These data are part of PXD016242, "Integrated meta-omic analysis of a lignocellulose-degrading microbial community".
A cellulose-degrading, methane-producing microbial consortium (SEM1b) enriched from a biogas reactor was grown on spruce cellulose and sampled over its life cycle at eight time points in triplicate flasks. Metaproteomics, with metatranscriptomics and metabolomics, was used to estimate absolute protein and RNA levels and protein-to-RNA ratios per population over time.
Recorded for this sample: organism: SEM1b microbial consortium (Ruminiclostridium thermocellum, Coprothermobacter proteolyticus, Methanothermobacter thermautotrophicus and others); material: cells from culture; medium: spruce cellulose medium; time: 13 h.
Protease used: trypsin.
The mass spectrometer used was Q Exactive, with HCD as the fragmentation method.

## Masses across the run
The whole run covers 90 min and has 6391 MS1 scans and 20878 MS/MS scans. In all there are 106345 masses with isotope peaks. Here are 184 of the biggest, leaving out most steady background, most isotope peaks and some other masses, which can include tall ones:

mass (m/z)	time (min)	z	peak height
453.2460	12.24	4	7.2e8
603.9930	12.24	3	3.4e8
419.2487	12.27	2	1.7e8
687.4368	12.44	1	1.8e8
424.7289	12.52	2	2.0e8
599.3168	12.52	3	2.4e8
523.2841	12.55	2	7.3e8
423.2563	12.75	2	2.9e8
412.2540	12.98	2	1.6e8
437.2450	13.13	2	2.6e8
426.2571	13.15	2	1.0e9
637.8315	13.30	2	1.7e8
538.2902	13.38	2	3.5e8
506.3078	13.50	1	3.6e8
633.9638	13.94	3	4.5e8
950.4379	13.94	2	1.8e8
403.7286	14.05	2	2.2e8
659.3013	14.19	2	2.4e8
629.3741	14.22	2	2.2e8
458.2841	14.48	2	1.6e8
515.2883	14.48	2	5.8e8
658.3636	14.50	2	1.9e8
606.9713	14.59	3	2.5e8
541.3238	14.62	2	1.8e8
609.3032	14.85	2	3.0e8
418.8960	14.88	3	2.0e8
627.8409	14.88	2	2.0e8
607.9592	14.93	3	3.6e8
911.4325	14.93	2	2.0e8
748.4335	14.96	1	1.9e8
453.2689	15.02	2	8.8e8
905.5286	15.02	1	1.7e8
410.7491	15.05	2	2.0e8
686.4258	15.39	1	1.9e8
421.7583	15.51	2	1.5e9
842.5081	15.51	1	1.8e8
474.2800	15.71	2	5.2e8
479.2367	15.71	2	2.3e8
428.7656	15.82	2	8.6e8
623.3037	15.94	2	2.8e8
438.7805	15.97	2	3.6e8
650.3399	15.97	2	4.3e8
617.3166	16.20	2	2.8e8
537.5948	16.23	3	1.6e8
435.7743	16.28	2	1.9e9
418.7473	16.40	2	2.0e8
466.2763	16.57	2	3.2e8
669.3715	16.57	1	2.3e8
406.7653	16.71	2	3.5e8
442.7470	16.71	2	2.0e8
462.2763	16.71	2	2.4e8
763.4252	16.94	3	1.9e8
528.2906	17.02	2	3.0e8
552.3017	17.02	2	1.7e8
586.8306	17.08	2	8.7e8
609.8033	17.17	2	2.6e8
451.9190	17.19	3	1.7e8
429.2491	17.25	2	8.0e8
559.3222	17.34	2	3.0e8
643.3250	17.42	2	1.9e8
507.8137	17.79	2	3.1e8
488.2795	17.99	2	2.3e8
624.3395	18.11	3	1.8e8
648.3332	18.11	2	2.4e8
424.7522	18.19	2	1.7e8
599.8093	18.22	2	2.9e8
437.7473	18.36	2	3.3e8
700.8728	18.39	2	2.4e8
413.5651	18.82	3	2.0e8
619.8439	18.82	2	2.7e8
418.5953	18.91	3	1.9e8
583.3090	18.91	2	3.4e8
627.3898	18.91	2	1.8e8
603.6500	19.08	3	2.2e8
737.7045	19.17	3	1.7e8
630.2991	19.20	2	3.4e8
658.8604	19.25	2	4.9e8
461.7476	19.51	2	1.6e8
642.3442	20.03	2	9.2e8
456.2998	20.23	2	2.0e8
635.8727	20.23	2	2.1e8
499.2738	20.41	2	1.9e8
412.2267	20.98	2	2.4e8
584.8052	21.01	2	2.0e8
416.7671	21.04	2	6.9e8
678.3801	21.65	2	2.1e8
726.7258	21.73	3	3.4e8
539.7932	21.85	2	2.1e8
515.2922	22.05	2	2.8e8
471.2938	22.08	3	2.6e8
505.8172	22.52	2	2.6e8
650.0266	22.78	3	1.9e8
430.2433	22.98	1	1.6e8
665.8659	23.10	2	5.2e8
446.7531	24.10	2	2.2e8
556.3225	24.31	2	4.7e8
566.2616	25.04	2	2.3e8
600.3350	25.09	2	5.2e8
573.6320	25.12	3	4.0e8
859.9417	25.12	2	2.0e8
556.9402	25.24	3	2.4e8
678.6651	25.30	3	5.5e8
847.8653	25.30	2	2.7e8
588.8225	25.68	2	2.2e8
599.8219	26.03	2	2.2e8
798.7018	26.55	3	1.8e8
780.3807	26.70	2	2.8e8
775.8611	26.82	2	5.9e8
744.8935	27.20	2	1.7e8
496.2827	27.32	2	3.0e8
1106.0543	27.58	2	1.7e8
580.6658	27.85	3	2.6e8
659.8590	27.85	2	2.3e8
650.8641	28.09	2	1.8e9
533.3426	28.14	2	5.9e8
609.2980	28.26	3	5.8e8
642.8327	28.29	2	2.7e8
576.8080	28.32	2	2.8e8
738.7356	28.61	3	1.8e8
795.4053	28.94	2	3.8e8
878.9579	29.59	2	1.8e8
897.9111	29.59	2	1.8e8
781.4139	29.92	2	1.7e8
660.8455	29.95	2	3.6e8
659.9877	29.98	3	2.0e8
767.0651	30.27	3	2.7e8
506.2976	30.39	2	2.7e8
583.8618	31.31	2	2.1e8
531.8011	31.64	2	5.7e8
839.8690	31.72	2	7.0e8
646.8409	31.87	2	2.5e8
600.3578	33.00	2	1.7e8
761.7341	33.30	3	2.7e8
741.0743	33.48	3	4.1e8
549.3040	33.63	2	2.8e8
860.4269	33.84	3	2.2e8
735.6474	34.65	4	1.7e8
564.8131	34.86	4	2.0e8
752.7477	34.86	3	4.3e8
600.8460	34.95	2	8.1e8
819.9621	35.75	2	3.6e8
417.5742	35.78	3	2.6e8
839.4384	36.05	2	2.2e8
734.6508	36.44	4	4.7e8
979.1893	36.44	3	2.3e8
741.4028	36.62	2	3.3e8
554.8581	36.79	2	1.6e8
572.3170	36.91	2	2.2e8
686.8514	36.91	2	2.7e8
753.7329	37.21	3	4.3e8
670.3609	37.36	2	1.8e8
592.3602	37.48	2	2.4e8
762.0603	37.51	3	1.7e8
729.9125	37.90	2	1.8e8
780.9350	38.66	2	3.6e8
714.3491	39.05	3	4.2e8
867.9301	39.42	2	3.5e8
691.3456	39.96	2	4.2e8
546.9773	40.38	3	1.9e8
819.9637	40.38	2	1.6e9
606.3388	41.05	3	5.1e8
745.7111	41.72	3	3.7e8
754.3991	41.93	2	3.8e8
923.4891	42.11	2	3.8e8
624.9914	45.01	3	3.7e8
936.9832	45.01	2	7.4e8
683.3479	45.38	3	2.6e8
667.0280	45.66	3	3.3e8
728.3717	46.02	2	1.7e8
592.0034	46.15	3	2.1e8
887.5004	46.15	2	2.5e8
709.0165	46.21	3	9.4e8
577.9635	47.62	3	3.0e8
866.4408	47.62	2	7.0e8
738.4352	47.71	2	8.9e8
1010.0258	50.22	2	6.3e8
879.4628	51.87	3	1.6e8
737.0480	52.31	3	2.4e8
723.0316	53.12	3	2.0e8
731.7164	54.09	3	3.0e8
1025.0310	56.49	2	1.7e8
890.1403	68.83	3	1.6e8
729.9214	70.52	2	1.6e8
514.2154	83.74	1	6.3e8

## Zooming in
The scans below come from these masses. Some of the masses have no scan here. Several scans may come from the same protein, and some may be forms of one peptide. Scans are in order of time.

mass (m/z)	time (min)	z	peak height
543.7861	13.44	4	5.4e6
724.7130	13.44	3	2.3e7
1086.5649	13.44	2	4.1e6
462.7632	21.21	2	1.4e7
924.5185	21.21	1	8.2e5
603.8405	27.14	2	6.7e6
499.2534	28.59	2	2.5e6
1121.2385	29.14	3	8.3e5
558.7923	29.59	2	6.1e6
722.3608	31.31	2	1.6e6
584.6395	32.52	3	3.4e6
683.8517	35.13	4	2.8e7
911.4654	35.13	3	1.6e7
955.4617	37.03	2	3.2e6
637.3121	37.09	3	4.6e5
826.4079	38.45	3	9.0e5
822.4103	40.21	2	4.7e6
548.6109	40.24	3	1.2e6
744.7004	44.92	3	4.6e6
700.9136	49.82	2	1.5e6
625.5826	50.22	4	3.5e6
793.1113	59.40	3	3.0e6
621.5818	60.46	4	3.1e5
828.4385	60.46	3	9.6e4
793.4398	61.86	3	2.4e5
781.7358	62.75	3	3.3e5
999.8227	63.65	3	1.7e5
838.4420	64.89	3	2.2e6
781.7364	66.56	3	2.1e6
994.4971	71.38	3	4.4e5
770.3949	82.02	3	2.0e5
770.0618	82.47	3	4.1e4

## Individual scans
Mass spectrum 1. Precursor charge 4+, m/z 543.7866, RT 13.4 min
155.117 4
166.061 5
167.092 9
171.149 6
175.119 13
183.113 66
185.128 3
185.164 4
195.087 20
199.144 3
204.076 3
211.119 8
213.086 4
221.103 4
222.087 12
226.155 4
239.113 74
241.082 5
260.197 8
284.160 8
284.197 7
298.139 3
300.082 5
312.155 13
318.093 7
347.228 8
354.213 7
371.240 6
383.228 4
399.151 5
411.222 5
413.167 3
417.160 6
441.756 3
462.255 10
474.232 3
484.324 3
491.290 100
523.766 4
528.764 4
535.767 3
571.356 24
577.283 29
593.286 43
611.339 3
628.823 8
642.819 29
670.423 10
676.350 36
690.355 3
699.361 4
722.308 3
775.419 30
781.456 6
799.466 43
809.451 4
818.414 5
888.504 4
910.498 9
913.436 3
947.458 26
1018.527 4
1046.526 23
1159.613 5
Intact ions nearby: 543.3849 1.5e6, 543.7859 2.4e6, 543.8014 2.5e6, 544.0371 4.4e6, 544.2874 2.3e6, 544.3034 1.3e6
Proposed peptide: THPKPTHEGAEVIVVDDSIK
Confidence: 99%
From: Fe-S oxidoreductase (COPRO5265_1239, B5Y9U8, Coprothermobacter proteolyticus)
Annotation: a2 211.12, b2-18 221.10, b2 239.11, y2 260.20, int(DDS-18) 300.08, int(DDS) 318.09, y3 347.23, int(VDDS) 417.16, y4 462.26, b10(2+) 528.76, y5 577.28, b11(2+) 593.29, b12(2+) 642.82, y6 676.35, b13-18(2+) 690.36, b13(2+) 699.36, y7 775.42, y8 888.50

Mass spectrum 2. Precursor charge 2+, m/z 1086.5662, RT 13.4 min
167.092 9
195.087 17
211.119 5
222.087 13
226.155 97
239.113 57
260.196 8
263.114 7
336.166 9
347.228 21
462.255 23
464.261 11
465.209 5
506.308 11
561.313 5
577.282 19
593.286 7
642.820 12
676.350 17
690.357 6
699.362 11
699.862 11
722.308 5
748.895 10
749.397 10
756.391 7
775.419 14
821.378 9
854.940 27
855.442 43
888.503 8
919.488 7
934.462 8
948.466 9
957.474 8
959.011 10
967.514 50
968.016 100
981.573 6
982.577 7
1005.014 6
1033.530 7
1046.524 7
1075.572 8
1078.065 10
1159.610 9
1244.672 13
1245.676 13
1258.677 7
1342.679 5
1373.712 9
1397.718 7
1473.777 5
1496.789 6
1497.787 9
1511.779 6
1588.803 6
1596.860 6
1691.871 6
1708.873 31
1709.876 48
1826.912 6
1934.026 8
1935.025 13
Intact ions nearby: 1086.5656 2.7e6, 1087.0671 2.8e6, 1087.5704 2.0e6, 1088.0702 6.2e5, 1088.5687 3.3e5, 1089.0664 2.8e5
The same neutral mass as scan 1, in a different charge state and at about the same time. The peaks in common include scan 1's b13(2+), y2, y3, y4, y5, y6, y7 and y8.
Proposed peptide: THPKPTHEGAEVIVVDDSIK
Confidence: 99%
From: Fe-S oxidoreductase (COPRO5265_1239, B5Y9U8, Coprothermobacter proteolyticus)
Annotation: a2 211.12, int(PK) 226.16, b2 239.11, y2 260.20, b3 336.17, y3 347.23, y4 462.26, b4 464.26, int(PTHE) 465.21, b5 561.31, y5 577.28, b11(2+) 593.29, b12(2+) 642.82, y6 676.35, b13-18(2+) 690.36, b13(2+) 699.36, b13(2+) 13C 699.86, b14(2+) 748.90, b14(2+) 13C 749.40, y7 775.42, y16(2+) 854.94, y16(2+) 13C 855.44, y8 888.50, b18-17(2+) 948.47, y18(2+) 967.51, y18(2+) 13C 968.02, y12 1244.67, y12 13C 1245.68, y13 1373.71, b13 1397.72, b14 1496.79, b14 13C 1497.79, y16 1708.87, y16 13C 1709.88, y18 1934.03, y18 13C 1935.03

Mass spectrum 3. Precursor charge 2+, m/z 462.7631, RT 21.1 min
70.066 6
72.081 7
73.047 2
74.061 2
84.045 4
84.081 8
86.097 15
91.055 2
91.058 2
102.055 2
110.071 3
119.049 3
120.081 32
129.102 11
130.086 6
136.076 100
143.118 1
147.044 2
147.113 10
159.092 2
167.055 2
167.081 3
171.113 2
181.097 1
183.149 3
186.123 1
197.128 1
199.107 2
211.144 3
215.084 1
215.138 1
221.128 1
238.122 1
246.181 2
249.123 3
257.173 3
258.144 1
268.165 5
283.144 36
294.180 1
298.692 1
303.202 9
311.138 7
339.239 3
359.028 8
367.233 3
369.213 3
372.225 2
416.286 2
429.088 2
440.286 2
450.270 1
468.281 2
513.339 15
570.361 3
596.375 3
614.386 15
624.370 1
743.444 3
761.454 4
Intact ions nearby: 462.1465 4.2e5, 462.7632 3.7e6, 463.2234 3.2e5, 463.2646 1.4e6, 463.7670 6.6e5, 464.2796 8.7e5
Proposed peptide: YFTPLGVK
Confidence: 99%
From: Succinyl-diaminopimelate desuccinylase (COPRO5265_1515, B5Y693, Coprothermobacter proteolyticus)
Annotation: P immonium 70.07, V immonium 72.08, T immonium 74.06, K-17 immonium 84.08, L/I immonium 86.10, F immonium 120.08, y1-18 129.10, y1-17 130.09, Y immonium 136.08, int(LG-28) 143.12, y1 147.11, int(LG) 171.11, int(TP-18) 181.10, int(PL-28) 183.15, int(TP) 199.11, int(PL) 211.14, int(FT-28) 221.13, y2 246.18, int(FT) 249.12, y5(2+) 257.17, int(PLG) 268.17, a2 283.14, y6-18(2+) 298.69, y3 303.20, b2 311.14, int(PLGV) 367.23, int(TPLG) 369.21, y7-18(2+) 372.23, y4 416.29, y5 513.34, y6-18 596.38, y6 614.39, y7-18 743.44, y7 761.45

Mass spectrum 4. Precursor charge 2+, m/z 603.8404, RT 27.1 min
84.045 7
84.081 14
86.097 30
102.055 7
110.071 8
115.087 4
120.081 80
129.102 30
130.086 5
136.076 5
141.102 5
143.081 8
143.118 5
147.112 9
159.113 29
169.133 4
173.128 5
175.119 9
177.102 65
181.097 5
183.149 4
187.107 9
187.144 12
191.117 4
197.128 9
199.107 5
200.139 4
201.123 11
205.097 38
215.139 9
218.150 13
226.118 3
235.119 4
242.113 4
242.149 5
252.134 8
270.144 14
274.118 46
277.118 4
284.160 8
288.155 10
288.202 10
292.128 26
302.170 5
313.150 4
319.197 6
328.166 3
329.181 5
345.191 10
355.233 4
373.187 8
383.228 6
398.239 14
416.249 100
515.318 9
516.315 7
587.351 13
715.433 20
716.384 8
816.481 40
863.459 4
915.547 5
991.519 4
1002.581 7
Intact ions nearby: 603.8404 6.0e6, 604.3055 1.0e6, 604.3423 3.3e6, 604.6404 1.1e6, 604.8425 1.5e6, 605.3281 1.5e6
Proposed peptide: GFSVTISVPTAK
Confidence: 99%
From: Succinyl-diaminopimelate desuccinylase (COPRO5265_1515, B5Y693, Coprothermobacter proteolyticus)
Annotation: K-17 immonium 84.08, L/I immonium 86.10, F immonium 120.08, y1-18 129.10, y1-17 130.09, y1 147.11, int(SV-28) 159.11, int(VP-28) 169.13, a2 177.10, int(PT-18) 181.10, int(SV) 187.11, int(TI-28) 187.14, int(VP) 197.13, int(PT) 199.11, y2-18 200.14, y2-17 201.12, b2 205.10, int(TI) 215.14, y2 218.15, int(PTA-18) 252.13, int(PTA) 270.14, b3-18 274.12, int(SVP) 284.16, int(SVT) 288.16, b3 292.13, y3-17 302.17, y3 319.20, b4-18 373.19, y4-18 398.24, y4 416.25, y5 515.32, y7 715.43, y8 816.48, y9 915.55, y10 1002.58

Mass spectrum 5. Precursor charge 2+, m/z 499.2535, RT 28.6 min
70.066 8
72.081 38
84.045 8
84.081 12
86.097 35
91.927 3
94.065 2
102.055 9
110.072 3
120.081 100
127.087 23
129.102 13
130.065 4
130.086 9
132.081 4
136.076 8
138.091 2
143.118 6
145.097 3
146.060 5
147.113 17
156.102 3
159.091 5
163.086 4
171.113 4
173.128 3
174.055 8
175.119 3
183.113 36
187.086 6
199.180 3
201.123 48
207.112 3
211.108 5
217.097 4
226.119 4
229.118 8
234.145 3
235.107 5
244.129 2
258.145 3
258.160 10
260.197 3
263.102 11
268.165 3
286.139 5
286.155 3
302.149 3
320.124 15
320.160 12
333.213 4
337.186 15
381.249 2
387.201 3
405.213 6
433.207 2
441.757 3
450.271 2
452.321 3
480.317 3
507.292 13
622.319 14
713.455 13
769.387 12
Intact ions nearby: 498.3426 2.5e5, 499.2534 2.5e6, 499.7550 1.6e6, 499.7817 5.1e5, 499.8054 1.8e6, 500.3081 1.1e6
Proposed peptide: EVFDGIW[Trp->Kynurenin]K
Confidence: 90%
From: Fe-S oxidoreductase (COPRO5265_1239, B5Y9U8, Coprothermobacter proteolyticus)
Annotation: V immonium 72.08, E-18 immonium 84.05, K-17 immonium 84.08, L/I immonium 86.10, a1 102.06, F immonium 120.08, y1-18 129.10, y1-17 130.09, int(GI-28) 143.12, y1 147.11, W immonium 159.09, int(GI) 171.11, a2 201.12, b2-18 211.11, b2 229.12, int(FD-28) 235.11, int(FD) 263.10, int(DGI) 286.14, int(FDG) 320.12, y2-17 320.16, y2 337.19, int(FDGI) 433.21, y3 450.27, y4 507.29, y5 622.32, y6 769.39

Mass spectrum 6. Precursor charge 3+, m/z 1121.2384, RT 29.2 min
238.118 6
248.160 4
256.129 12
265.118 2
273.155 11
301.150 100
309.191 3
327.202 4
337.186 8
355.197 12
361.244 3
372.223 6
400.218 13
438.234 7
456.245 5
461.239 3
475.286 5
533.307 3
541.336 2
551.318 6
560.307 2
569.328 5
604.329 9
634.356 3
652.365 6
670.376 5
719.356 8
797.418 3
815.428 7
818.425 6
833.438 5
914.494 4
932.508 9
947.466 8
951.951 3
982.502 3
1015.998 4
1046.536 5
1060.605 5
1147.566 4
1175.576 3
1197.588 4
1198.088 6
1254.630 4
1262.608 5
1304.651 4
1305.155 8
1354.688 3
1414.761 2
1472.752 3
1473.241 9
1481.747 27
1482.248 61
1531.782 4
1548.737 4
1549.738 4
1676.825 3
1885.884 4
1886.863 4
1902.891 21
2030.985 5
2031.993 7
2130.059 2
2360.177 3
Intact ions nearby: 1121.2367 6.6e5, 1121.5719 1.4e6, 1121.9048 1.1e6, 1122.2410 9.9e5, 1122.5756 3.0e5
Proposed peptide: SNVVPGTVTLTYVKPEQGTQSEVEVDENLTK
Confidence: 99%
From: Succinyl-diaminopimelate desuccinylase (COPRO5265_1515, B5Y693, Coprothermobacter proteolyticus)
Annotation: int(PGT-18) 238.12, y2 248.16, int(PGT) 256.13, int(TY) 265.12, a3 273.16, b3 301.15, int(KPE-18) 337.19, int(KPE) 355.20, y3 361.24, a4 372.22, b4 400.22, int(PGTVT) 456.25, y4 475.29, int(PGTVTL) 569.33, y5 604.33, y6 719.36, y7 818.43, y8 947.47, y17(2+) 951.95, y18(2+) 1016.00, y9 1046.54, y10 1175.58, y21(2+) 1197.59, y21(2+) 13C 1198.09, y11 1262.61, y23(2+) 1304.65, y23(2+) 13C 1305.16, y27-18(2+) 1472.75, y27-17(2+) 1473.24, y27(2+) 1481.75, y27(2+) 13C 1482.25, y14 1548.74, y14 13C 1549.74, y17 1902.89, y18 2030.99, y18 13C 2031.99, y19 2130.06

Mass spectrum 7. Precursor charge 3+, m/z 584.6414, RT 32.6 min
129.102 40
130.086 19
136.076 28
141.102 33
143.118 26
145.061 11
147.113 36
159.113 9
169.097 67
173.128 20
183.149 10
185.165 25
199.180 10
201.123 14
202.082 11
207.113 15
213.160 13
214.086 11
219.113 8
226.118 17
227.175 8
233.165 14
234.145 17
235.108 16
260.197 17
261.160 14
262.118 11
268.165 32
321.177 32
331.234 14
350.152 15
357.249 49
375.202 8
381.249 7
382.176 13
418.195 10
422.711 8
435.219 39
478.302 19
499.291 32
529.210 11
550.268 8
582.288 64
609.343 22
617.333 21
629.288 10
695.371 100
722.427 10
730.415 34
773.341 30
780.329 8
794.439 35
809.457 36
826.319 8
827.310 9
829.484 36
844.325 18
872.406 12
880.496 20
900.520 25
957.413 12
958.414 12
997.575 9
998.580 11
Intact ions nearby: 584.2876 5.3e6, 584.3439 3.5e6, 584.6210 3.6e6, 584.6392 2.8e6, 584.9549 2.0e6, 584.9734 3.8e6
Proposed peptide: GSVDDKGNVASLMFALK
Confidence: 90%
From: Succinyl-diaminopimelate desuccinylase (COPRO5265_1515, B5Y693, Coprothermobacter proteolyticus)
Annotation: y1-18 129.10, y1-17 130.09, b2 145.06, y1 147.11, b3-18 226.12, y2 260.20, y3 331.23, int(MFA) 350.15, y4 478.30, y5 609.34, b13-17(2+) 629.29, y6 722.43, b8 773.34, y7 809.46, b9 872.41, y8 880.50
Apparently also in the isolation window: YAFM[Oxidation]GGSNLVIFNSSK (3+, m/z 584.29): y2 234.15, b2 235.11, y3 321.18, b3 382.18, y4 435.22, b4 529.21, y5 582.29, y6 695.37, y7 794.44, b8 844.33, b9 957.41

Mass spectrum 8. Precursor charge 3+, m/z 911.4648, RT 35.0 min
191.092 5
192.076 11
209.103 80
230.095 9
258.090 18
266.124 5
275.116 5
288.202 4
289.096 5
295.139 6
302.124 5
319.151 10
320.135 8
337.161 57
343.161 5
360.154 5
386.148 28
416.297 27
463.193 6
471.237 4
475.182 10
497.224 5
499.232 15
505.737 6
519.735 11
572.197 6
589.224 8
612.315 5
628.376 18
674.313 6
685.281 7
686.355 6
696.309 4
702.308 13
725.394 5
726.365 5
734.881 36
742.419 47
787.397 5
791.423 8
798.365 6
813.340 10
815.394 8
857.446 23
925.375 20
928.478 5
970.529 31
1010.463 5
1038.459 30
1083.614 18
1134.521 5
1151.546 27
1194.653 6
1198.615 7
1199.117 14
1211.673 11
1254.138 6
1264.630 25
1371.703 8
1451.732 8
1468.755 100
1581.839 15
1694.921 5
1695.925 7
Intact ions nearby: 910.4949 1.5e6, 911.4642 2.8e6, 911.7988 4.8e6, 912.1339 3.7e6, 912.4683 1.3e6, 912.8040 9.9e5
Proposed peptide: AHQPFDDNLLLPC[Carbamidomethyl]QIIDNPDKLR
Confidence: 99%
From: Fe-S oxidoreductase (COPRO5265_1239, B5Y9U8, Coprothermobacter proteolyticus)
Annotation: b2-18 191.09, b2 209.10, int(PC[Carbamidomethyl]-28) 230.10, int(PC[Carbamidomethyl]) 258.09, int(HQ) 266.12, y2 288.20, int(C[Carbamidomethyl]Q) 289.10, b3-18 319.15, b3-17 320.14, b3 337.16, int(DNL) 343.16, int(PFD) 360.15, int(PC[Carbamidomethyl]Q) 386.15, y3 416.30, b8(2+) 463.19, int(PFDD) 475.18, int(LPC[Carbamidomethyl]Q) 499.23, b9(2+) 519.74, int(PFDDN) 589.22, int(PC[Carbamidomethyl]QII) 612.32, y5 628.38, y11(2+) 686.36, b6 696.31, int(PFDDNL) 702.31, y6-17 725.39, y12-17(2+) 726.37, y12(2+) 734.88, y6 742.42, y13(2+) 791.42, y7 857.45, b8 925.38, y8 970.53, a9 1010.46, b9 1038.46, y9 1083.61, b10-17 1134.52, b10 1151.55, y10-17 1194.65, y20(2+) 1198.62, y20(2+) 13C 1199.12, y10 1211.67, y21-17(2+) 1254.14, b11 1264.63, y11 1371.70, y12-17 1451.73, y12 1468.76, y13 1581.84, y14 1694.92, y14 13C 1695.93

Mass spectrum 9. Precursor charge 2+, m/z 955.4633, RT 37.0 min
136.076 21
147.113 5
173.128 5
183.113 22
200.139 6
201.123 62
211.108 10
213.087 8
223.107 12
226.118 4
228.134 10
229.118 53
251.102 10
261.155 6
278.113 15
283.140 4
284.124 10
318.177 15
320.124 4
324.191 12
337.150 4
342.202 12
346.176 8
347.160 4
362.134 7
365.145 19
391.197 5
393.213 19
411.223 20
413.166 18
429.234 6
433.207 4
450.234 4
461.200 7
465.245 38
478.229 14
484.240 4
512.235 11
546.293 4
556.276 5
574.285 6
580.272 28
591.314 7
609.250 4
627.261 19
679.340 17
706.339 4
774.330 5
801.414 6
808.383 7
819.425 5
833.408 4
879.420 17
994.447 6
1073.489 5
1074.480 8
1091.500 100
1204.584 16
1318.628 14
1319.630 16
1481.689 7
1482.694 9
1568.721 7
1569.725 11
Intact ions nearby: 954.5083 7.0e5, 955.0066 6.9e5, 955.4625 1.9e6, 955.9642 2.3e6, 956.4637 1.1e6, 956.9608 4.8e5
Proposed peptide: EVLSYNLPDAEVDFGNK
Confidence: 99%
From: Succinyl-diaminopimelate desuccinylase (COPRO5265_1515, B5Y693, Coprothermobacter proteolyticus)
Annotation: Y immonium 136.08, y1 147.11, int(NL-28) 200.14, a2 201.12, b2-18 211.11, int(PD) 213.09, int(SY-28) 223.11, int(NL) 228.13, b2 229.12, int(SY) 251.10, y2 261.16, int(YN) 278.11, int(PDA) 284.12, y3 318.18, int(DFG) 320.12, b3-18 324.19, b3 342.20, int(SYN) 365.15, int(YNL) 391.20, b4-18 411.22, int(PDAE) 413.17, b4 429.23, y4 465.25, int(LSYN) 478.23, int(PDAEV) 512.24, b5-18 574.29, y5 580.27, int(PDAEVD) 627.26, y6 679.34, b6 706.34, b7-18 801.41, y7 808.38, b7 819.43, y8 879.42, y9 994.45, y10-18 1073.49, y10-17 1074.48, y10 1091.50, y11 1204.58, y12 1318.63, y12 13C 1319.63, y13 1481.69, y13 13C 1482.69, y14 1568.72, y14 13C 1569.73

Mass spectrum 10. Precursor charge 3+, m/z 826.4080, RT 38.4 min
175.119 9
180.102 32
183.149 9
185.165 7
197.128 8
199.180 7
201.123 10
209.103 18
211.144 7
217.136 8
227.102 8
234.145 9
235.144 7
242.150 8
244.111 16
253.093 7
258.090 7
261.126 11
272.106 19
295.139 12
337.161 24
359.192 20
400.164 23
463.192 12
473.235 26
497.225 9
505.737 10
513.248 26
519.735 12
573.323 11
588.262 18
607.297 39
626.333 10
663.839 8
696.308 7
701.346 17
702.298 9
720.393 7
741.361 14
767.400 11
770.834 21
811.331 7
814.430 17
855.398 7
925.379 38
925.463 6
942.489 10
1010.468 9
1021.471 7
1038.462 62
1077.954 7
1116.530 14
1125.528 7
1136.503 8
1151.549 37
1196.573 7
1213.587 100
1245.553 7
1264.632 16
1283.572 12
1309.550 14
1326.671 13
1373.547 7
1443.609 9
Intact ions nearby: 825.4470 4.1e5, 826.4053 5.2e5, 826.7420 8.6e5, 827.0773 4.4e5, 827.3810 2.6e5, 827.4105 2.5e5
Relative to scan 8, the neutral mass is about 255.17 Da lighter. Shared peaks include scan 8's b3, b6, b8, b8(2+), b9, b9(2+), b10 and b11. Shifted by that mass, divided by the ion's charge: that scan's y11 to 1116.53 (y9 here), y12 to 1213.59 (y10 here), y12(2+) to 607.30 (y10(2+) here), y13 to 1326.67 (y11 here), y13(2+) to 663.84 (y11(2+) here).
Proposed peptide: AHQPFDDNLLLPC[Propionamide]QIIDNPDK
Confidence: 90%
From: Fe-S oxidoreductase (COPRO5265_1239, B5Y9U8, Coprothermobacter proteolyticus)
Annotation: y3(2+) 180.10, int(LP-28) 183.15, b2 209.10, int(LP) 211.14, int(QI) 242.15, int(PC[Propionamide]-28) 244.11, int(PC[Propionamide]) 272.11, b3 337.16, y3 359.19, int(PC[Propionamide]Q) 400.16, b8(2+) 463.19, y4 473.24, int(LPC[Propionamide]Q) 513.25, b9(2+) 519.74, y5 588.26, y10(2+) 607.30, int(PC[Propionamide]QII) 626.33, y11(2+) 663.84, b6 696.31, y6 701.35, int(PC[Propionamide]QIID) 741.36, b7 811.33, y7 814.43, b8 925.38, y8-17 925.46, y8 942.49, a9 1010.47, b9 1038.46, y9 1116.53, b10 1151.55, y10 1213.59, b11 1264.63, y11 1326.67

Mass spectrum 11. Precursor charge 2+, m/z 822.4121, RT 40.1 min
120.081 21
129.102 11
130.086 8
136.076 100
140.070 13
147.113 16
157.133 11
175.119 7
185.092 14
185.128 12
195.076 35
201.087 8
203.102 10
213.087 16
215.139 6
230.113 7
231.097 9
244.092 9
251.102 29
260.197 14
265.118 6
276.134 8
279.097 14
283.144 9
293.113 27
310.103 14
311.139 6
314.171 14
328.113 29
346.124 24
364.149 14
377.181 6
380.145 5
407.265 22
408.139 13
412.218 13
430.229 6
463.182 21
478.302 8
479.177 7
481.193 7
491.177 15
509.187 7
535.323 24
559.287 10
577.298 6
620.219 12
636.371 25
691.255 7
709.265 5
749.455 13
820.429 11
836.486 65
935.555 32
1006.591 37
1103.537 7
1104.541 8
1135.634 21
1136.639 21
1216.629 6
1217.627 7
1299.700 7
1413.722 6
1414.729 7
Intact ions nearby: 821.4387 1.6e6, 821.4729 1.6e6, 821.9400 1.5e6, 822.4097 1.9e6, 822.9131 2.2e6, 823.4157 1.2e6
Proposed peptide: ETDYEAVSLTGAFLK
Confidence: 99%
From: Succinyl-diaminopimelate desuccinylase (COPRO5265_1515, B5Y693, Coprothermobacter proteolyticus)
Annotation: F immonium 120.08, y1-18 129.10, y1-17 130.09, Y immonium 136.08, y1 147.11, int(EA) 201.09, a2 203.10, b2-18 213.09, int(LT) 215.14, int(TGA) 230.11, b2 231.10, int(DY-28) 251.10, y2 260.20, int(YE-28) 265.12, int(GAF) 276.13, int(DY) 279.10, int(YE) 293.11, b3-18 328.11, b3 346.12, int(YEA) 364.15, int(TGAF) 377.18, int(TDY) 380.15, y3 407.27, int(DYE) 408.14, y4 478.30, int(DYEA) 479.18, a4 481.19, b4-18 491.18, b4 509.19, y5 535.32, b5-18 620.22, y6 636.37, b6-18 691.26, b6 709.27, y7 749.46, y8 836.49, y9 935.56, y10 1006.59, y11 1135.63, y11 13C 1136.64, y13 1413.72, y13 13C 1414.73

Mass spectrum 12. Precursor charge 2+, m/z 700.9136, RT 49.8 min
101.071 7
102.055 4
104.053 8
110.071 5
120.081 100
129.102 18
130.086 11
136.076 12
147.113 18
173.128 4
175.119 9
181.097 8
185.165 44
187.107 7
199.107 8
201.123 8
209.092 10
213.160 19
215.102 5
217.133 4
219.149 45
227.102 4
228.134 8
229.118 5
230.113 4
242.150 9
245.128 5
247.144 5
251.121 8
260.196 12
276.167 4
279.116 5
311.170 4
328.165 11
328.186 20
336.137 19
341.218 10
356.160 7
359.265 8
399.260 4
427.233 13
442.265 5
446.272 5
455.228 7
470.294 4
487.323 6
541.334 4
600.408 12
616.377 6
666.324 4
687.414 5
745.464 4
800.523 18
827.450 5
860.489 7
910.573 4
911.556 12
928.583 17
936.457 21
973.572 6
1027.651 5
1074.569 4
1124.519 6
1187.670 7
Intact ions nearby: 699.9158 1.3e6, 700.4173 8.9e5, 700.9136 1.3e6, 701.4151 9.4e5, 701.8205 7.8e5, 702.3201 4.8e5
Proposed peptide: EPFVQTVLQVLK
Confidence: 99%
From: Succinyl-diaminopimelate desuccinylase (COPRO5265_1515, B5Y693, Coprothermobacter proteolyticus)
Annotation: Q immonium 101.07, a1 102.06, F immonium 120.08, y1-18 129.10, y1-17 130.09, y1 147.11, a2 199.11, b2-18 209.09, b2 227.10, y2 260.20, int(VLQ) 341.22, b3-18 356.16, y3 359.27, int(QTVL) 442.27, b4-18 455.23, y4-17 470.29, y4 487.32, y5 600.41, y7 800.52, y8-18 910.57, y8-17 911.56, y8 928.58, y9 1027.65

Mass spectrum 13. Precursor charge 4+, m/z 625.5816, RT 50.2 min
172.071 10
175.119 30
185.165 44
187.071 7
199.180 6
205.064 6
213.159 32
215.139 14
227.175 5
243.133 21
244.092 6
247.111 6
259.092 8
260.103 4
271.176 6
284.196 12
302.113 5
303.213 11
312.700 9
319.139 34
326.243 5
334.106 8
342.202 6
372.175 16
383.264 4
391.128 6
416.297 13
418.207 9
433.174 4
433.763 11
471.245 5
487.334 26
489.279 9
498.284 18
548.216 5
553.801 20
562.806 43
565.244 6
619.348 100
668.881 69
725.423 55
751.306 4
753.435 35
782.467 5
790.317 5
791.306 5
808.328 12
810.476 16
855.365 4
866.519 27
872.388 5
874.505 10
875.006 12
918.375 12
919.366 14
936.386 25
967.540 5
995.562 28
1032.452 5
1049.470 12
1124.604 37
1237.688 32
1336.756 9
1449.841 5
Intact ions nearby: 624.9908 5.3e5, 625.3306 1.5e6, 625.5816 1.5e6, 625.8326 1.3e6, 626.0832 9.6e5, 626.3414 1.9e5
Proposed peptide: DGFVM[Oxidation]GEGAGILILEELDHALKR
Confidence: 90%
From: 3-oxoacyl-[acyl-carrier-protein] synthase 2 (SAMN05660923_01068, A0A1H2VBJ3, Tepidimicrobium xylanilyticum)
Annotation: y1 175.12, int(GEG) 244.09, int(GIL) 284.20, b3-18 302.11, y2 303.21, y5(2+) 312.70, int(M[Oxidation]GE) 334.11, int(LEE) 372.18, int(M[Oxidation]GEG) 391.13, y3 416.30, int(VM[Oxidation]GE) 433.17, y4 487.33, b5-18 548.22, y11(2+) 668.88, y12(2+) 725.42, b8-18 791.31, y14(2+) 810.48, y16(2+) 874.51, y16(2+) 13C 875.01, b10-18 919.37, y18(2+) 967.54, b11-18 1032.45, y11 1336.76, y12 1449.84

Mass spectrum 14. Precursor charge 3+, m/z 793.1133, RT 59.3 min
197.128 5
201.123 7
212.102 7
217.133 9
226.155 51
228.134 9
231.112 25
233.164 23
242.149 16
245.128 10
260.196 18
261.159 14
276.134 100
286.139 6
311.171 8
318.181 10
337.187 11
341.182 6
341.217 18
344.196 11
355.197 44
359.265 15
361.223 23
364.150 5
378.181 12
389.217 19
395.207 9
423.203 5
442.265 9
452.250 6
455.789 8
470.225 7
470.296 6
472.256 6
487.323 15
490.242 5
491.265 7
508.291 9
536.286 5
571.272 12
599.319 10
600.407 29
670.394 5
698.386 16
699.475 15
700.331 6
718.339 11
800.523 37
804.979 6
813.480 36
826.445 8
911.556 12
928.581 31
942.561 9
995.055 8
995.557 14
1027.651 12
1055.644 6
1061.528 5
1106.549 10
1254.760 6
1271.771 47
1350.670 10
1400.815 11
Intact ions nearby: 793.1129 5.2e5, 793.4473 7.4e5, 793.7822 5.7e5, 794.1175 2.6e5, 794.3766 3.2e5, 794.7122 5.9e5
Against scan 12, this peptide measures about 976.51 Da heavier. Shared peaks include scan 12's y2, y3, y4, y5, y7, y8 and y9.
Proposed peptide: AGFLFTDPKEPFVQTVLQVLK
Confidence: 99%
From: Succinyl-diaminopimelate desuccinylase (COPRO5265_1515, B5Y693, Coprothermobacter proteolyticus)
Annotation: int(TV) 201.12, int(PF-28) 217.13, int(PK) 226.16, int(VQ) 228.13, int(FL-28) 233.16, int(LQ) 242.15, int(PF) 245.13, y2 260.20, int(FL) 261.16, b3 276.13, int(GFL) 318.18, int(PKE-18) 337.19, int(DPK) 341.18, int(VLQ) 341.22, int(PFV) 344.20, int(PKE) 355.20, y3 359.27, a4 361.22, int(FTD) 364.15, b4 389.22, int(QTVL) 442.27, int(PKEP) 452.25, y8-18(2+) 455.79, int(DPKE) 470.23, y4-17 470.30, int(PFVQ) 472.26, y4 487.32, a5 508.29, b5 536.29, int(PKEPF) 599.32, y5 600.41, int(PKEPFV) 698.39, y6 699.48, y7 800.52, y14(2+) 813.48, y8-17 911.56, y8 928.58, y17(2+) 995.06, y17(2+) 13C 995.56, y9 1027.65, b10 1106.55, y11 1271.77, b12 1350.67, y12 1400.82

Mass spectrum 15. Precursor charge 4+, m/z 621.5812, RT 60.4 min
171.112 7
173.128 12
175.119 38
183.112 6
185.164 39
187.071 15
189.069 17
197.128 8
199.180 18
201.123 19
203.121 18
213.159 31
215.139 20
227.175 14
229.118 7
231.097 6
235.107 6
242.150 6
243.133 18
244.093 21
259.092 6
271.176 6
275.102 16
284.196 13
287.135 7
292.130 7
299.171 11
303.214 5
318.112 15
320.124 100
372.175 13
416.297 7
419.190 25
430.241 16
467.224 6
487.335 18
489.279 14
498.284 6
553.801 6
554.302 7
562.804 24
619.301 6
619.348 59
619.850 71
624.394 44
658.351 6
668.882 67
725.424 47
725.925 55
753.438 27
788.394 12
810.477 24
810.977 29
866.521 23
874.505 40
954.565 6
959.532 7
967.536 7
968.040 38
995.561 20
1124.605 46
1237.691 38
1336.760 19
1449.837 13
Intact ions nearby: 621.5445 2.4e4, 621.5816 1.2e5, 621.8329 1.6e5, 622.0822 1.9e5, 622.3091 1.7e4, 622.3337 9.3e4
Compared with scan 13, this peptide measures about 16.00 Da lighter. The peaks in common include that scan's y4, y11, y11(2+), y12, y12(2+), y14(2+), y16(2+) and y18(2+).
Proposed peptide: DGFVMGEGAGILILEELDHALKR
Confidence: 99%
From: 3-oxoacyl-[acyl-carrier-protein] synthase 2 (SAMN05660923_01068, A0A1H2VBJ3, Tepidimicrobium xylanilyticum)
Annotation: y1 175.12, int(AGI) 242.15, int(GEG) 244.09, int(GIL) 284.20, a3 292.13, int(GAGI) 299.17, y2 303.21, int(MGE) 318.11, b3 320.12, int(LEE) 372.18, y3 416.30, b4 419.19, y4 487.34, y5 624.39, y11(2+) 668.88, y12(2+) 725.42, y12(2+) 13C 725.93, y14(2+) 810.48, y14(2+) 13C 810.98, y16(2+) 874.51, y18(2+) 967.54, y11 1336.76, y12 1449.84

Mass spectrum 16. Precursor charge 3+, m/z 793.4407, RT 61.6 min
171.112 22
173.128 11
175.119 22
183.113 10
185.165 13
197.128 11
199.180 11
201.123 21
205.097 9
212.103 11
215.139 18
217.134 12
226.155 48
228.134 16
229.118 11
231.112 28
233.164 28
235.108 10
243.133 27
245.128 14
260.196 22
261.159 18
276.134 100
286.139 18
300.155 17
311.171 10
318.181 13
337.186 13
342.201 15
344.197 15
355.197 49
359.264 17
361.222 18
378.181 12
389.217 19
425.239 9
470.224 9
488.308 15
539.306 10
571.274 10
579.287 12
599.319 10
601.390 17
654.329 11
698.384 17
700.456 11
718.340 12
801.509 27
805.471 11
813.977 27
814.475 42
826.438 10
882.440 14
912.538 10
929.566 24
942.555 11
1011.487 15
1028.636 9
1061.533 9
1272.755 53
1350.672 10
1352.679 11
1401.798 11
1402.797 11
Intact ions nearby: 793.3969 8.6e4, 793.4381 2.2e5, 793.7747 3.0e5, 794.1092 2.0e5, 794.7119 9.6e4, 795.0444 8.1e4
Relative to scan 14, the neutral mass is about 0.98 Da heavier. Recurring here: scan 14's b3, b4, b12, y2 and y3. Shifted by that mass: that scan's y4 to 488.31, y5 to 601.39, y6 to 700.46, y7 to 801.51, y8 to 929.57.
Proposed peptide: AGFLFTDPKEPFVQTVLQ[Deamidated]VLK
Confidence: 99%
From: Succinyl-diaminopimelate desuccinylase (COPRO5265_1515, B5Y693, Coprothermobacter proteolyticus)
Annotation: y2 260.20, b3 276.13, int(GFL) 318.18, int(PKE-18) 337.19, int(VLQ[Deamidated]) 342.20, int(PFV) 344.20, int(PKE) 355.20, y3 359.26, a4 361.22, b4 389.22, int(DPKE) 470.22, y4 488.31, int(PKEPF) 599.32, y5 601.39, int(PKEPFV) 698.38, y6 700.46, y7 801.51, y14-17(2+) 805.47, y14(2+) 813.98, y14(2+) 13C 814.48, y8-17 912.54, y8 929.57, y9 1028.64, y11 1272.76, b12 1350.67, y12 1401.80, y12 13C 1402.80

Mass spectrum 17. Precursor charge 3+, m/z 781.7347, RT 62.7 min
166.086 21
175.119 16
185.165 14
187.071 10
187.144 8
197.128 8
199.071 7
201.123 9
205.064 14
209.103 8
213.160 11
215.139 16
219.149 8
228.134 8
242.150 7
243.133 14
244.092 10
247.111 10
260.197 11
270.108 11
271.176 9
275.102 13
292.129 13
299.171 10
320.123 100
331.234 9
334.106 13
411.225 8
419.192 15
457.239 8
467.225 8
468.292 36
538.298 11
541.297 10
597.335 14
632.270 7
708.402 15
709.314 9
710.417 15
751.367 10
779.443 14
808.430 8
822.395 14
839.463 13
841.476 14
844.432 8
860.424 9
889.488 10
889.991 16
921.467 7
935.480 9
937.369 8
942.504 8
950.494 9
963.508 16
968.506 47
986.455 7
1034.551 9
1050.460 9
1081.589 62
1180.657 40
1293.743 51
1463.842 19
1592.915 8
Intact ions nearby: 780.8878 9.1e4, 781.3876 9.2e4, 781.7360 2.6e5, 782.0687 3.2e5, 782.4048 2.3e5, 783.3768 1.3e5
Compared with scan 13, this peptide measures about 156.12 Da lighter. Moved by the same mass, divided by the ion's charge: that scan's y11 to 1180.66 (y10 here), y12 to 1293.74 (y11 here), y18(2+) to 889.49 (y17(2+) here).
Proposed peptide: DGFVM[Oxidation]GEGAGILILEELDHALK
Confidence: 90%
From: 3-oxoacyl-[acyl-carrier-protein] synthase 2 (SAMN05660923_01068, A0A1H2VBJ3, Tepidimicrobium xylanilyticum)
Annotation: int(AGI) 242.15, int(GEG) 244.09, y2 260.20, a3 292.13, int(GAGI) 299.17, b3 320.12, y3 331.23, int(M[Oxidation]GE) 334.11, b4 419.19, y4 468.29, y17(2+) 889.49, y17(2+) 13C 889.99, b10 937.37, b11-64 986.46, b11 1050.46, y10 1180.66, y11 1293.74, y13 1463.84

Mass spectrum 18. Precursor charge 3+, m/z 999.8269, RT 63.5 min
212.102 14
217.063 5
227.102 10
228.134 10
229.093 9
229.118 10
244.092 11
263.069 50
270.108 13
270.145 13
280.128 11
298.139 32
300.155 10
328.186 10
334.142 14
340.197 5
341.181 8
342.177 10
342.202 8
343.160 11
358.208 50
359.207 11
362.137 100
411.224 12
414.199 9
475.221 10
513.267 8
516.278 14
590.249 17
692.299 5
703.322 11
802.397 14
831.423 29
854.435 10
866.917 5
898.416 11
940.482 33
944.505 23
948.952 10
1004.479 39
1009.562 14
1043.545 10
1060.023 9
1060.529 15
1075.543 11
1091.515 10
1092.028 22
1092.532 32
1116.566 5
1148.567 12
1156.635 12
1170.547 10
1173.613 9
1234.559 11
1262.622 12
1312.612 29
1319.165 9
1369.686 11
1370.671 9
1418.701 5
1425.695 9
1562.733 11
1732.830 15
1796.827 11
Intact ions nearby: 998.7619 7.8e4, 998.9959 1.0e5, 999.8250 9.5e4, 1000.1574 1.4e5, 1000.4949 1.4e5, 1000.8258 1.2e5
Proposed peptide: M[Oxidation]DVLDLLSSLVSFQTVNDPSKGEM[Oxidation]PSR
Confidence: 90%
From: Succinyl-diaminopimelate desuccinylase (COPRO5265_1515, B5Y693, Coprothermobacter proteolyticus)
Annotation: b2 263.07, b3-64 298.14, int(DVL) 328.19, a3 334.14, y3-17 342.18, int(LDL) 342.20, y3 359.21, b3 362.14, b4-64 411.22, b4 475.22, b5 590.25, y6 692.30, b6 703.32, y16(2+) 898.42, y9-64 940.48, y9 1004.48, y20(2+) 1091.52, y26(2+) 1425.70

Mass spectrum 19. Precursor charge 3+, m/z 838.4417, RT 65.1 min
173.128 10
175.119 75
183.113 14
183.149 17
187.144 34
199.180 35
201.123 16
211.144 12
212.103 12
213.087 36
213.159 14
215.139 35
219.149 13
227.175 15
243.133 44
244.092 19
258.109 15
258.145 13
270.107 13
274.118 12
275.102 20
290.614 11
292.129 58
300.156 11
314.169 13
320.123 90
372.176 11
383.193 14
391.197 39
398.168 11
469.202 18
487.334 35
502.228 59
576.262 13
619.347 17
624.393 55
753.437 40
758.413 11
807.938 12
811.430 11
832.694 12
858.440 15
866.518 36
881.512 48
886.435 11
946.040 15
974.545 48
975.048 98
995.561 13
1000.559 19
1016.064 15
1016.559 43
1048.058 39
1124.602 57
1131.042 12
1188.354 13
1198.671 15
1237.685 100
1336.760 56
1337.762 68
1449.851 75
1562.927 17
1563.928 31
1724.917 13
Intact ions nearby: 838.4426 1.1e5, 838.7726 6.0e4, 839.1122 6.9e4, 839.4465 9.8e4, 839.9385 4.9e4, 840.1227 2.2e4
Proposed peptide: unassigned

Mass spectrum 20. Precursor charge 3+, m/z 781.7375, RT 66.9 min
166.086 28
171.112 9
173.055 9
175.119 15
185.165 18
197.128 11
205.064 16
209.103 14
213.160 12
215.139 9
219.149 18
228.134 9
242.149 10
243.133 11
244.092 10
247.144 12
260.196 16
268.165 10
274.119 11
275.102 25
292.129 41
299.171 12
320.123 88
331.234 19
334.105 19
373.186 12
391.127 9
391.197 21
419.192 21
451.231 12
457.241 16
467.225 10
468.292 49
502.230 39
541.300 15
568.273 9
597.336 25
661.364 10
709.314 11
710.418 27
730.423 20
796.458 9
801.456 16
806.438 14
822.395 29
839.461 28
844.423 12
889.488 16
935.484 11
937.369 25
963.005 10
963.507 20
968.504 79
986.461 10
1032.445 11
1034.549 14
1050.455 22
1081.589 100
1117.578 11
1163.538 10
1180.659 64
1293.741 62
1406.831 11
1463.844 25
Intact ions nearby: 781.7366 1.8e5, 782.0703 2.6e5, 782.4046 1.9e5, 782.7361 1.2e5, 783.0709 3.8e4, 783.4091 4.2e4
Same precursor as scan 17, but 4 min later. Shared peaks include that scan's b11, y2, y3, y4, y10, y11, y13 and y17(2+).
Proposed peptide: DGFVM[Oxidation]GEGAGILILEELDHALK
Confidence: 99%
From: 3-oxoacyl-[acyl-carrier-protein] synthase 2 (SAMN05660923_01068, A0A1H2VBJ3, Tepidimicrobium xylanilyticum)
Annotation: b2 173.06, int(AGI) 242.15, int(GEG) 244.09, y2 260.20, a3 292.13, int(GAGI) 299.17, b3 320.12, y3 331.23, int(M[Oxidation]GE) 334.11, int(M[Oxidation]GEG) 391.13, a4 391.20, b4 419.19, y4 468.29, b5-64 502.23, y15(2+) 796.46, y17(2+) 889.49, b10 937.37, y18(2+) 963.01, y18(2+) 13C 963.51, b11-64 986.46, b11-18 1032.45, b11 1050.46, b12 1163.54, y10 1180.66, y11 1293.74, y12 1406.83, y13 1463.84

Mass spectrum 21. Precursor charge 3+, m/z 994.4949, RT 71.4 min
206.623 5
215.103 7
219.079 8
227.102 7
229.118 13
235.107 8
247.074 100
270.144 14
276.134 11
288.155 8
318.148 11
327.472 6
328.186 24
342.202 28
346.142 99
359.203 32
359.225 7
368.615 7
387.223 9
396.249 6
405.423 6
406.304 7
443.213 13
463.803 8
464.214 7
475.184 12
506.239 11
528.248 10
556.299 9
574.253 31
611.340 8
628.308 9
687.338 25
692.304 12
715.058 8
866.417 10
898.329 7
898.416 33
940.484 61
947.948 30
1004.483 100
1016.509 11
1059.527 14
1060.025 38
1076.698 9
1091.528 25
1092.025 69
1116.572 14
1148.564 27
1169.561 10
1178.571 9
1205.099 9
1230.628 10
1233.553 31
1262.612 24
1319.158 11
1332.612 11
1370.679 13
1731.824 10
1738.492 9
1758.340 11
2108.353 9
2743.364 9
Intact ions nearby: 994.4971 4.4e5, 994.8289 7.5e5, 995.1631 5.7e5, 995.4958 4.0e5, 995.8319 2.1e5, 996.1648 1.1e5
Relative to scan 18, the neutral mass is about 16.00 Da lighter. Recurring here: that scan's y3, y6, y9, y16(2+) and y20(2+). Moved by the same mass: that scan's b2 to 247.07, b3 to 346.14, b5 to 574.25, b6 to 687.34.
Proposed peptide: MDVLDLLSSLVSFQTVNDPSKGEM[Oxidation]PSR
Confidence: 99%
From: Succinyl-diaminopimelate desuccinylase (COPRO5265_1515, B5Y693, Coprothermobacter proteolyticus)
Annotation: int(DV) 215.10, a2 219.08, int(LD) 229.12, int(SF) 235.11, b2 247.07, int(LSS-18) 270.14, int(FQ) 276.13, int(LSS) 288.16, y5(2+) 318.15, int(DVL) 328.19, int(LDL) 342.20, b3 346.14, y3 359.20, int(SSLV) 387.22, int(DVLD) 443.21, int(SFQT) 464.21, y4 506.24, b5 574.25, y6-64 628.31, b6 687.34, y6 692.30, y16-64(2+) 866.42, y16(2+) 898.42, y9-64 940.48, y17(2+) 947.95, y9 1004.48, y20-64(2+) 1059.53, y20(2+) 1091.53, y11-64 1169.56, y11 1233.55, y12 1332.61, y16-64 1731.82, b26-64 2743.36

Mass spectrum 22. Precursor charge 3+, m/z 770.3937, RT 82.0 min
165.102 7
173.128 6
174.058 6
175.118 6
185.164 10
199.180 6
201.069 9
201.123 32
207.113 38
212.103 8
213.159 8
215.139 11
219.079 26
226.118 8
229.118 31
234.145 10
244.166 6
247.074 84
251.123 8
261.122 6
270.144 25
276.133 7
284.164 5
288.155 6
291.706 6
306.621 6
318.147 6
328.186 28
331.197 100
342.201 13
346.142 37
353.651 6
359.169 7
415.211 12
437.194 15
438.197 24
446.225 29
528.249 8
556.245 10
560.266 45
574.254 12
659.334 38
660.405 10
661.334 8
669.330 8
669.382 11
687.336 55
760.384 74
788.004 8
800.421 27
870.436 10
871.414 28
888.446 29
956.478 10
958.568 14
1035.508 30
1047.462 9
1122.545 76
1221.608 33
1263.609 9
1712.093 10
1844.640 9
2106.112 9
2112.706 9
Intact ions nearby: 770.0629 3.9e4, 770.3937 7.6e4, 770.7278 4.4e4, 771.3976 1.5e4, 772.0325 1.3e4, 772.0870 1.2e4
Proposed peptide: MDVLDLLSSLVSFQTVNDPSK picked at isotope +1
Confidence: 99%
From: Succinyl-diaminopimelate desuccinylase (COPRO5265_1515, B5Y693, Coprothermobacter proteolyticus)
Annotation: int(LS-28) 173.13, int(VL-28) 185.16, int(LS) 201.12, int(VL) 213.16, a2 219.08, int(LD) 229.12, y2 234.15, b2 247.07, int(LSS-18) 270.14, int(FQ) 276.13, int(LSS) 288.16, a3 318.15, int(DVL) 328.19, y3 331.20, int(LDL) 342.20, b3 346.14, y4 446.23, b5-18 556.25, y5 560.27, b5 574.25, y6 659.33, b6-18 669.33, b6 687.34, y7 760.38, b7 800.42, y8-18 870.44, y8-17 871.41, y8 888.45, b9-18 956.48, y9 1035.51, y10 1122.55, y11 1221.61

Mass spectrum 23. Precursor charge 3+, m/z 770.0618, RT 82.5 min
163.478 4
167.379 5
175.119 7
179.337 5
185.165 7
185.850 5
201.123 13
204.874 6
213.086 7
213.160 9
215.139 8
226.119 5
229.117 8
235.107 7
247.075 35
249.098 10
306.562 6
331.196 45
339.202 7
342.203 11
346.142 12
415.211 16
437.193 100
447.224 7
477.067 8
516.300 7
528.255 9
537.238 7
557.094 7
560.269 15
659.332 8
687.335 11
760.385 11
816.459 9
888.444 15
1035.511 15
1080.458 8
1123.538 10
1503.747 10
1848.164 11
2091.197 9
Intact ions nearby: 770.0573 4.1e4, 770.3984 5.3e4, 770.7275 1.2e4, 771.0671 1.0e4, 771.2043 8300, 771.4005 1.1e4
Relative to scan 21, the neutral mass is about 673.30 Da lighter. Recurring here: that scan's b2, b3 and b6.
Proposed peptide: MDVLDLLSSLVSFQTVNDPSK
Confidence: 90%
From: Succinyl-diaminopimelate desuccinylase (COPRO5265_1515, B5Y693, Coprothermobacter proteolyticus)
Annotation: b2 247.08, y3 331.20, int(LDL) 342.20, b3 346.14, y5 560.27, y6 659.33, b6 687.34, y7 760.39, y8 888.44, y9 1035.51

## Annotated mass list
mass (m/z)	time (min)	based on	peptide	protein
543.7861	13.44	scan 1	THPKPTHEGAEVIVVDDSIK	Fe-S oxidoreductase (B5Y9U8)
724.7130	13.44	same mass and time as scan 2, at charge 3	THPKPTHEGAEVIVVDDSIK	Fe-S oxidoreductase (B5Y9U8)
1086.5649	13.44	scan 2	THPKPTHEGAEVIVVDDSIK	Fe-S oxidoreductase (B5Y9U8)
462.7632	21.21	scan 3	YFTPLGVK	Succinyl-diaminopimelate desuccinylase (B5Y693)
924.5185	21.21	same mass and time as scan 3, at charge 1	YFTPLGVK	Succinyl-diaminopimelate desuccinylase (B5Y693)
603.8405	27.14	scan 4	GFSVTISVPTAK	Succinyl-diaminopimelate desuccinylase (B5Y693)
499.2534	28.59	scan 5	EVFDGIW[Trp->Kynurenin]K	Fe-S oxidoreductase (B5Y9U8)
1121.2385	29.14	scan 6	SNVVPGTVTLTYVKPEQGTQSEVEVDENLTK	Succinyl-diaminopimelate desuccinylase (B5Y693)
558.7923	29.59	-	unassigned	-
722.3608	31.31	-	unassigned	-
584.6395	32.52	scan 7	GSVDDKGNVASLMFALK	Succinyl-diaminopimelate desuccinylase (B5Y693)
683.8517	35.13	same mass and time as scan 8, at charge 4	AHQPFDDNLLLPC[Carbamidomethyl]QIIDNPDKLR	Fe-S oxidoreductase (B5Y9U8)
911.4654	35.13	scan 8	AHQPFDDNLLLPC[Carbamidomethyl]QIIDNPDKLR	Fe-S oxidoreductase (B5Y9U8)
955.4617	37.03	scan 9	EVLSYNLPDAEVDFGNK	Succinyl-diaminopimelate desuccinylase (B5Y693)
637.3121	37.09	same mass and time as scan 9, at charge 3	EVLSYNLPDAEVDFGNK	Succinyl-diaminopimelate desuccinylase (B5Y693)
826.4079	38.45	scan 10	AHQPFDDNLLLPC[Propionamide]QIIDNPDK	Fe-S oxidoreductase (B5Y9U8)
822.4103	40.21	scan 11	ETDYEAVSLTGAFLK	Succinyl-diaminopimelate desuccinylase (B5Y693)
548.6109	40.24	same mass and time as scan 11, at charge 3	ETDYEAVSLTGAFLK	Succinyl-diaminopimelate desuccinylase (B5Y693)
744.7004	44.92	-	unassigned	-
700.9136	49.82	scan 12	EPFVQTVLQVLK	Succinyl-diaminopimelate desuccinylase (B5Y693)
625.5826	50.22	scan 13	DGFVM[Oxidation]GEGAGILILEELDHALKR	3-oxoacyl-[acyl-carrier-protein] synthase 2 (A0A1H2VBJ3)
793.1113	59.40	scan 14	AGFLFTDPKEPFVQTVLQVLK	Succinyl-diaminopimelate desuccinylase (B5Y693)
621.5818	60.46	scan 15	DGFVMGEGAGILILEELDHALKR	3-oxoacyl-[acyl-carrier-protein] synthase 2 (A0A1H2VBJ3)
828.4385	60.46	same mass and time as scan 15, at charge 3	DGFVMGEGAGILILEELDHALKR	3-oxoacyl-[acyl-carrier-protein] synthase 2 (A0A1H2VBJ3)
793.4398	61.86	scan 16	AGFLFTDPKEPFVQTVLQ[Deamidated]VLK	Succinyl-diaminopimelate desuccinylase (B5Y693)
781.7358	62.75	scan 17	DGFVM[Oxidation]GEGAGILILEELDHALK	3-oxoacyl-[acyl-carrier-protein] synthase 2 (A0A1H2VBJ3)
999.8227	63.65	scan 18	M[Oxidation]DVLDLLSSLVSFQTVNDPSKGEM[Oxidation]PSR	Succinyl-diaminopimelate desuccinylase (B5Y693)
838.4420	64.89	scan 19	unassigned	-
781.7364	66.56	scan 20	DGFVM[Oxidation]GEGAGILILEELDHALK	3-oxoacyl-[acyl-carrier-protein] synthase 2 (A0A1H2VBJ3)
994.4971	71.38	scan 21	MDVLDLLSSLVSFQTVNDPSKGEM[Oxidation]PSR	Succinyl-diaminopimelate desuccinylase (B5Y693)
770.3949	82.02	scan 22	MDVLDLLSSLVSFQTVNDPSK picked at isotope +1	Succinyl-diaminopimelate desuccinylase (B5Y693)
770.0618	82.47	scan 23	MDVLDLLSSLVSFQTVNDPSK	Succinyl-diaminopimelate desuccinylase (B5Y693)

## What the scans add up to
- Scans 1, 2, 5, 8 and 10: 4 peptides of Fe-S oxidoreductase (COPRO5265_1239, B5Y9U8, Coprothermobacter proteolyticus). These scans cover residues 376-398, 404-423 and 435-442 of its 477 residues.
- Scans 3, 4, 6, 7, 9, 11, 12, 14, 16, 18, 21, 22 and 23: 10 peptides of Succinyl-diaminopimelate desuccinylase (COPRO5265_1515, B5Y693, Coprothermobacter proteolyticus). These scans cover residues 1-27, 100-116, 176-187, 232-277, 336-352, 355-375 and 394-401 of its 441 residues.
- Scans 13, 15, 17 and 20: 2 peptides of 3-oxoacyl-[acyl-carrier-protein] synthase 2 (SAMN05660923_01068, A0A1H2VBJ3, Tepidimicrobium xylanilyticum). These scans cover residues 226-248 of its 412 residues.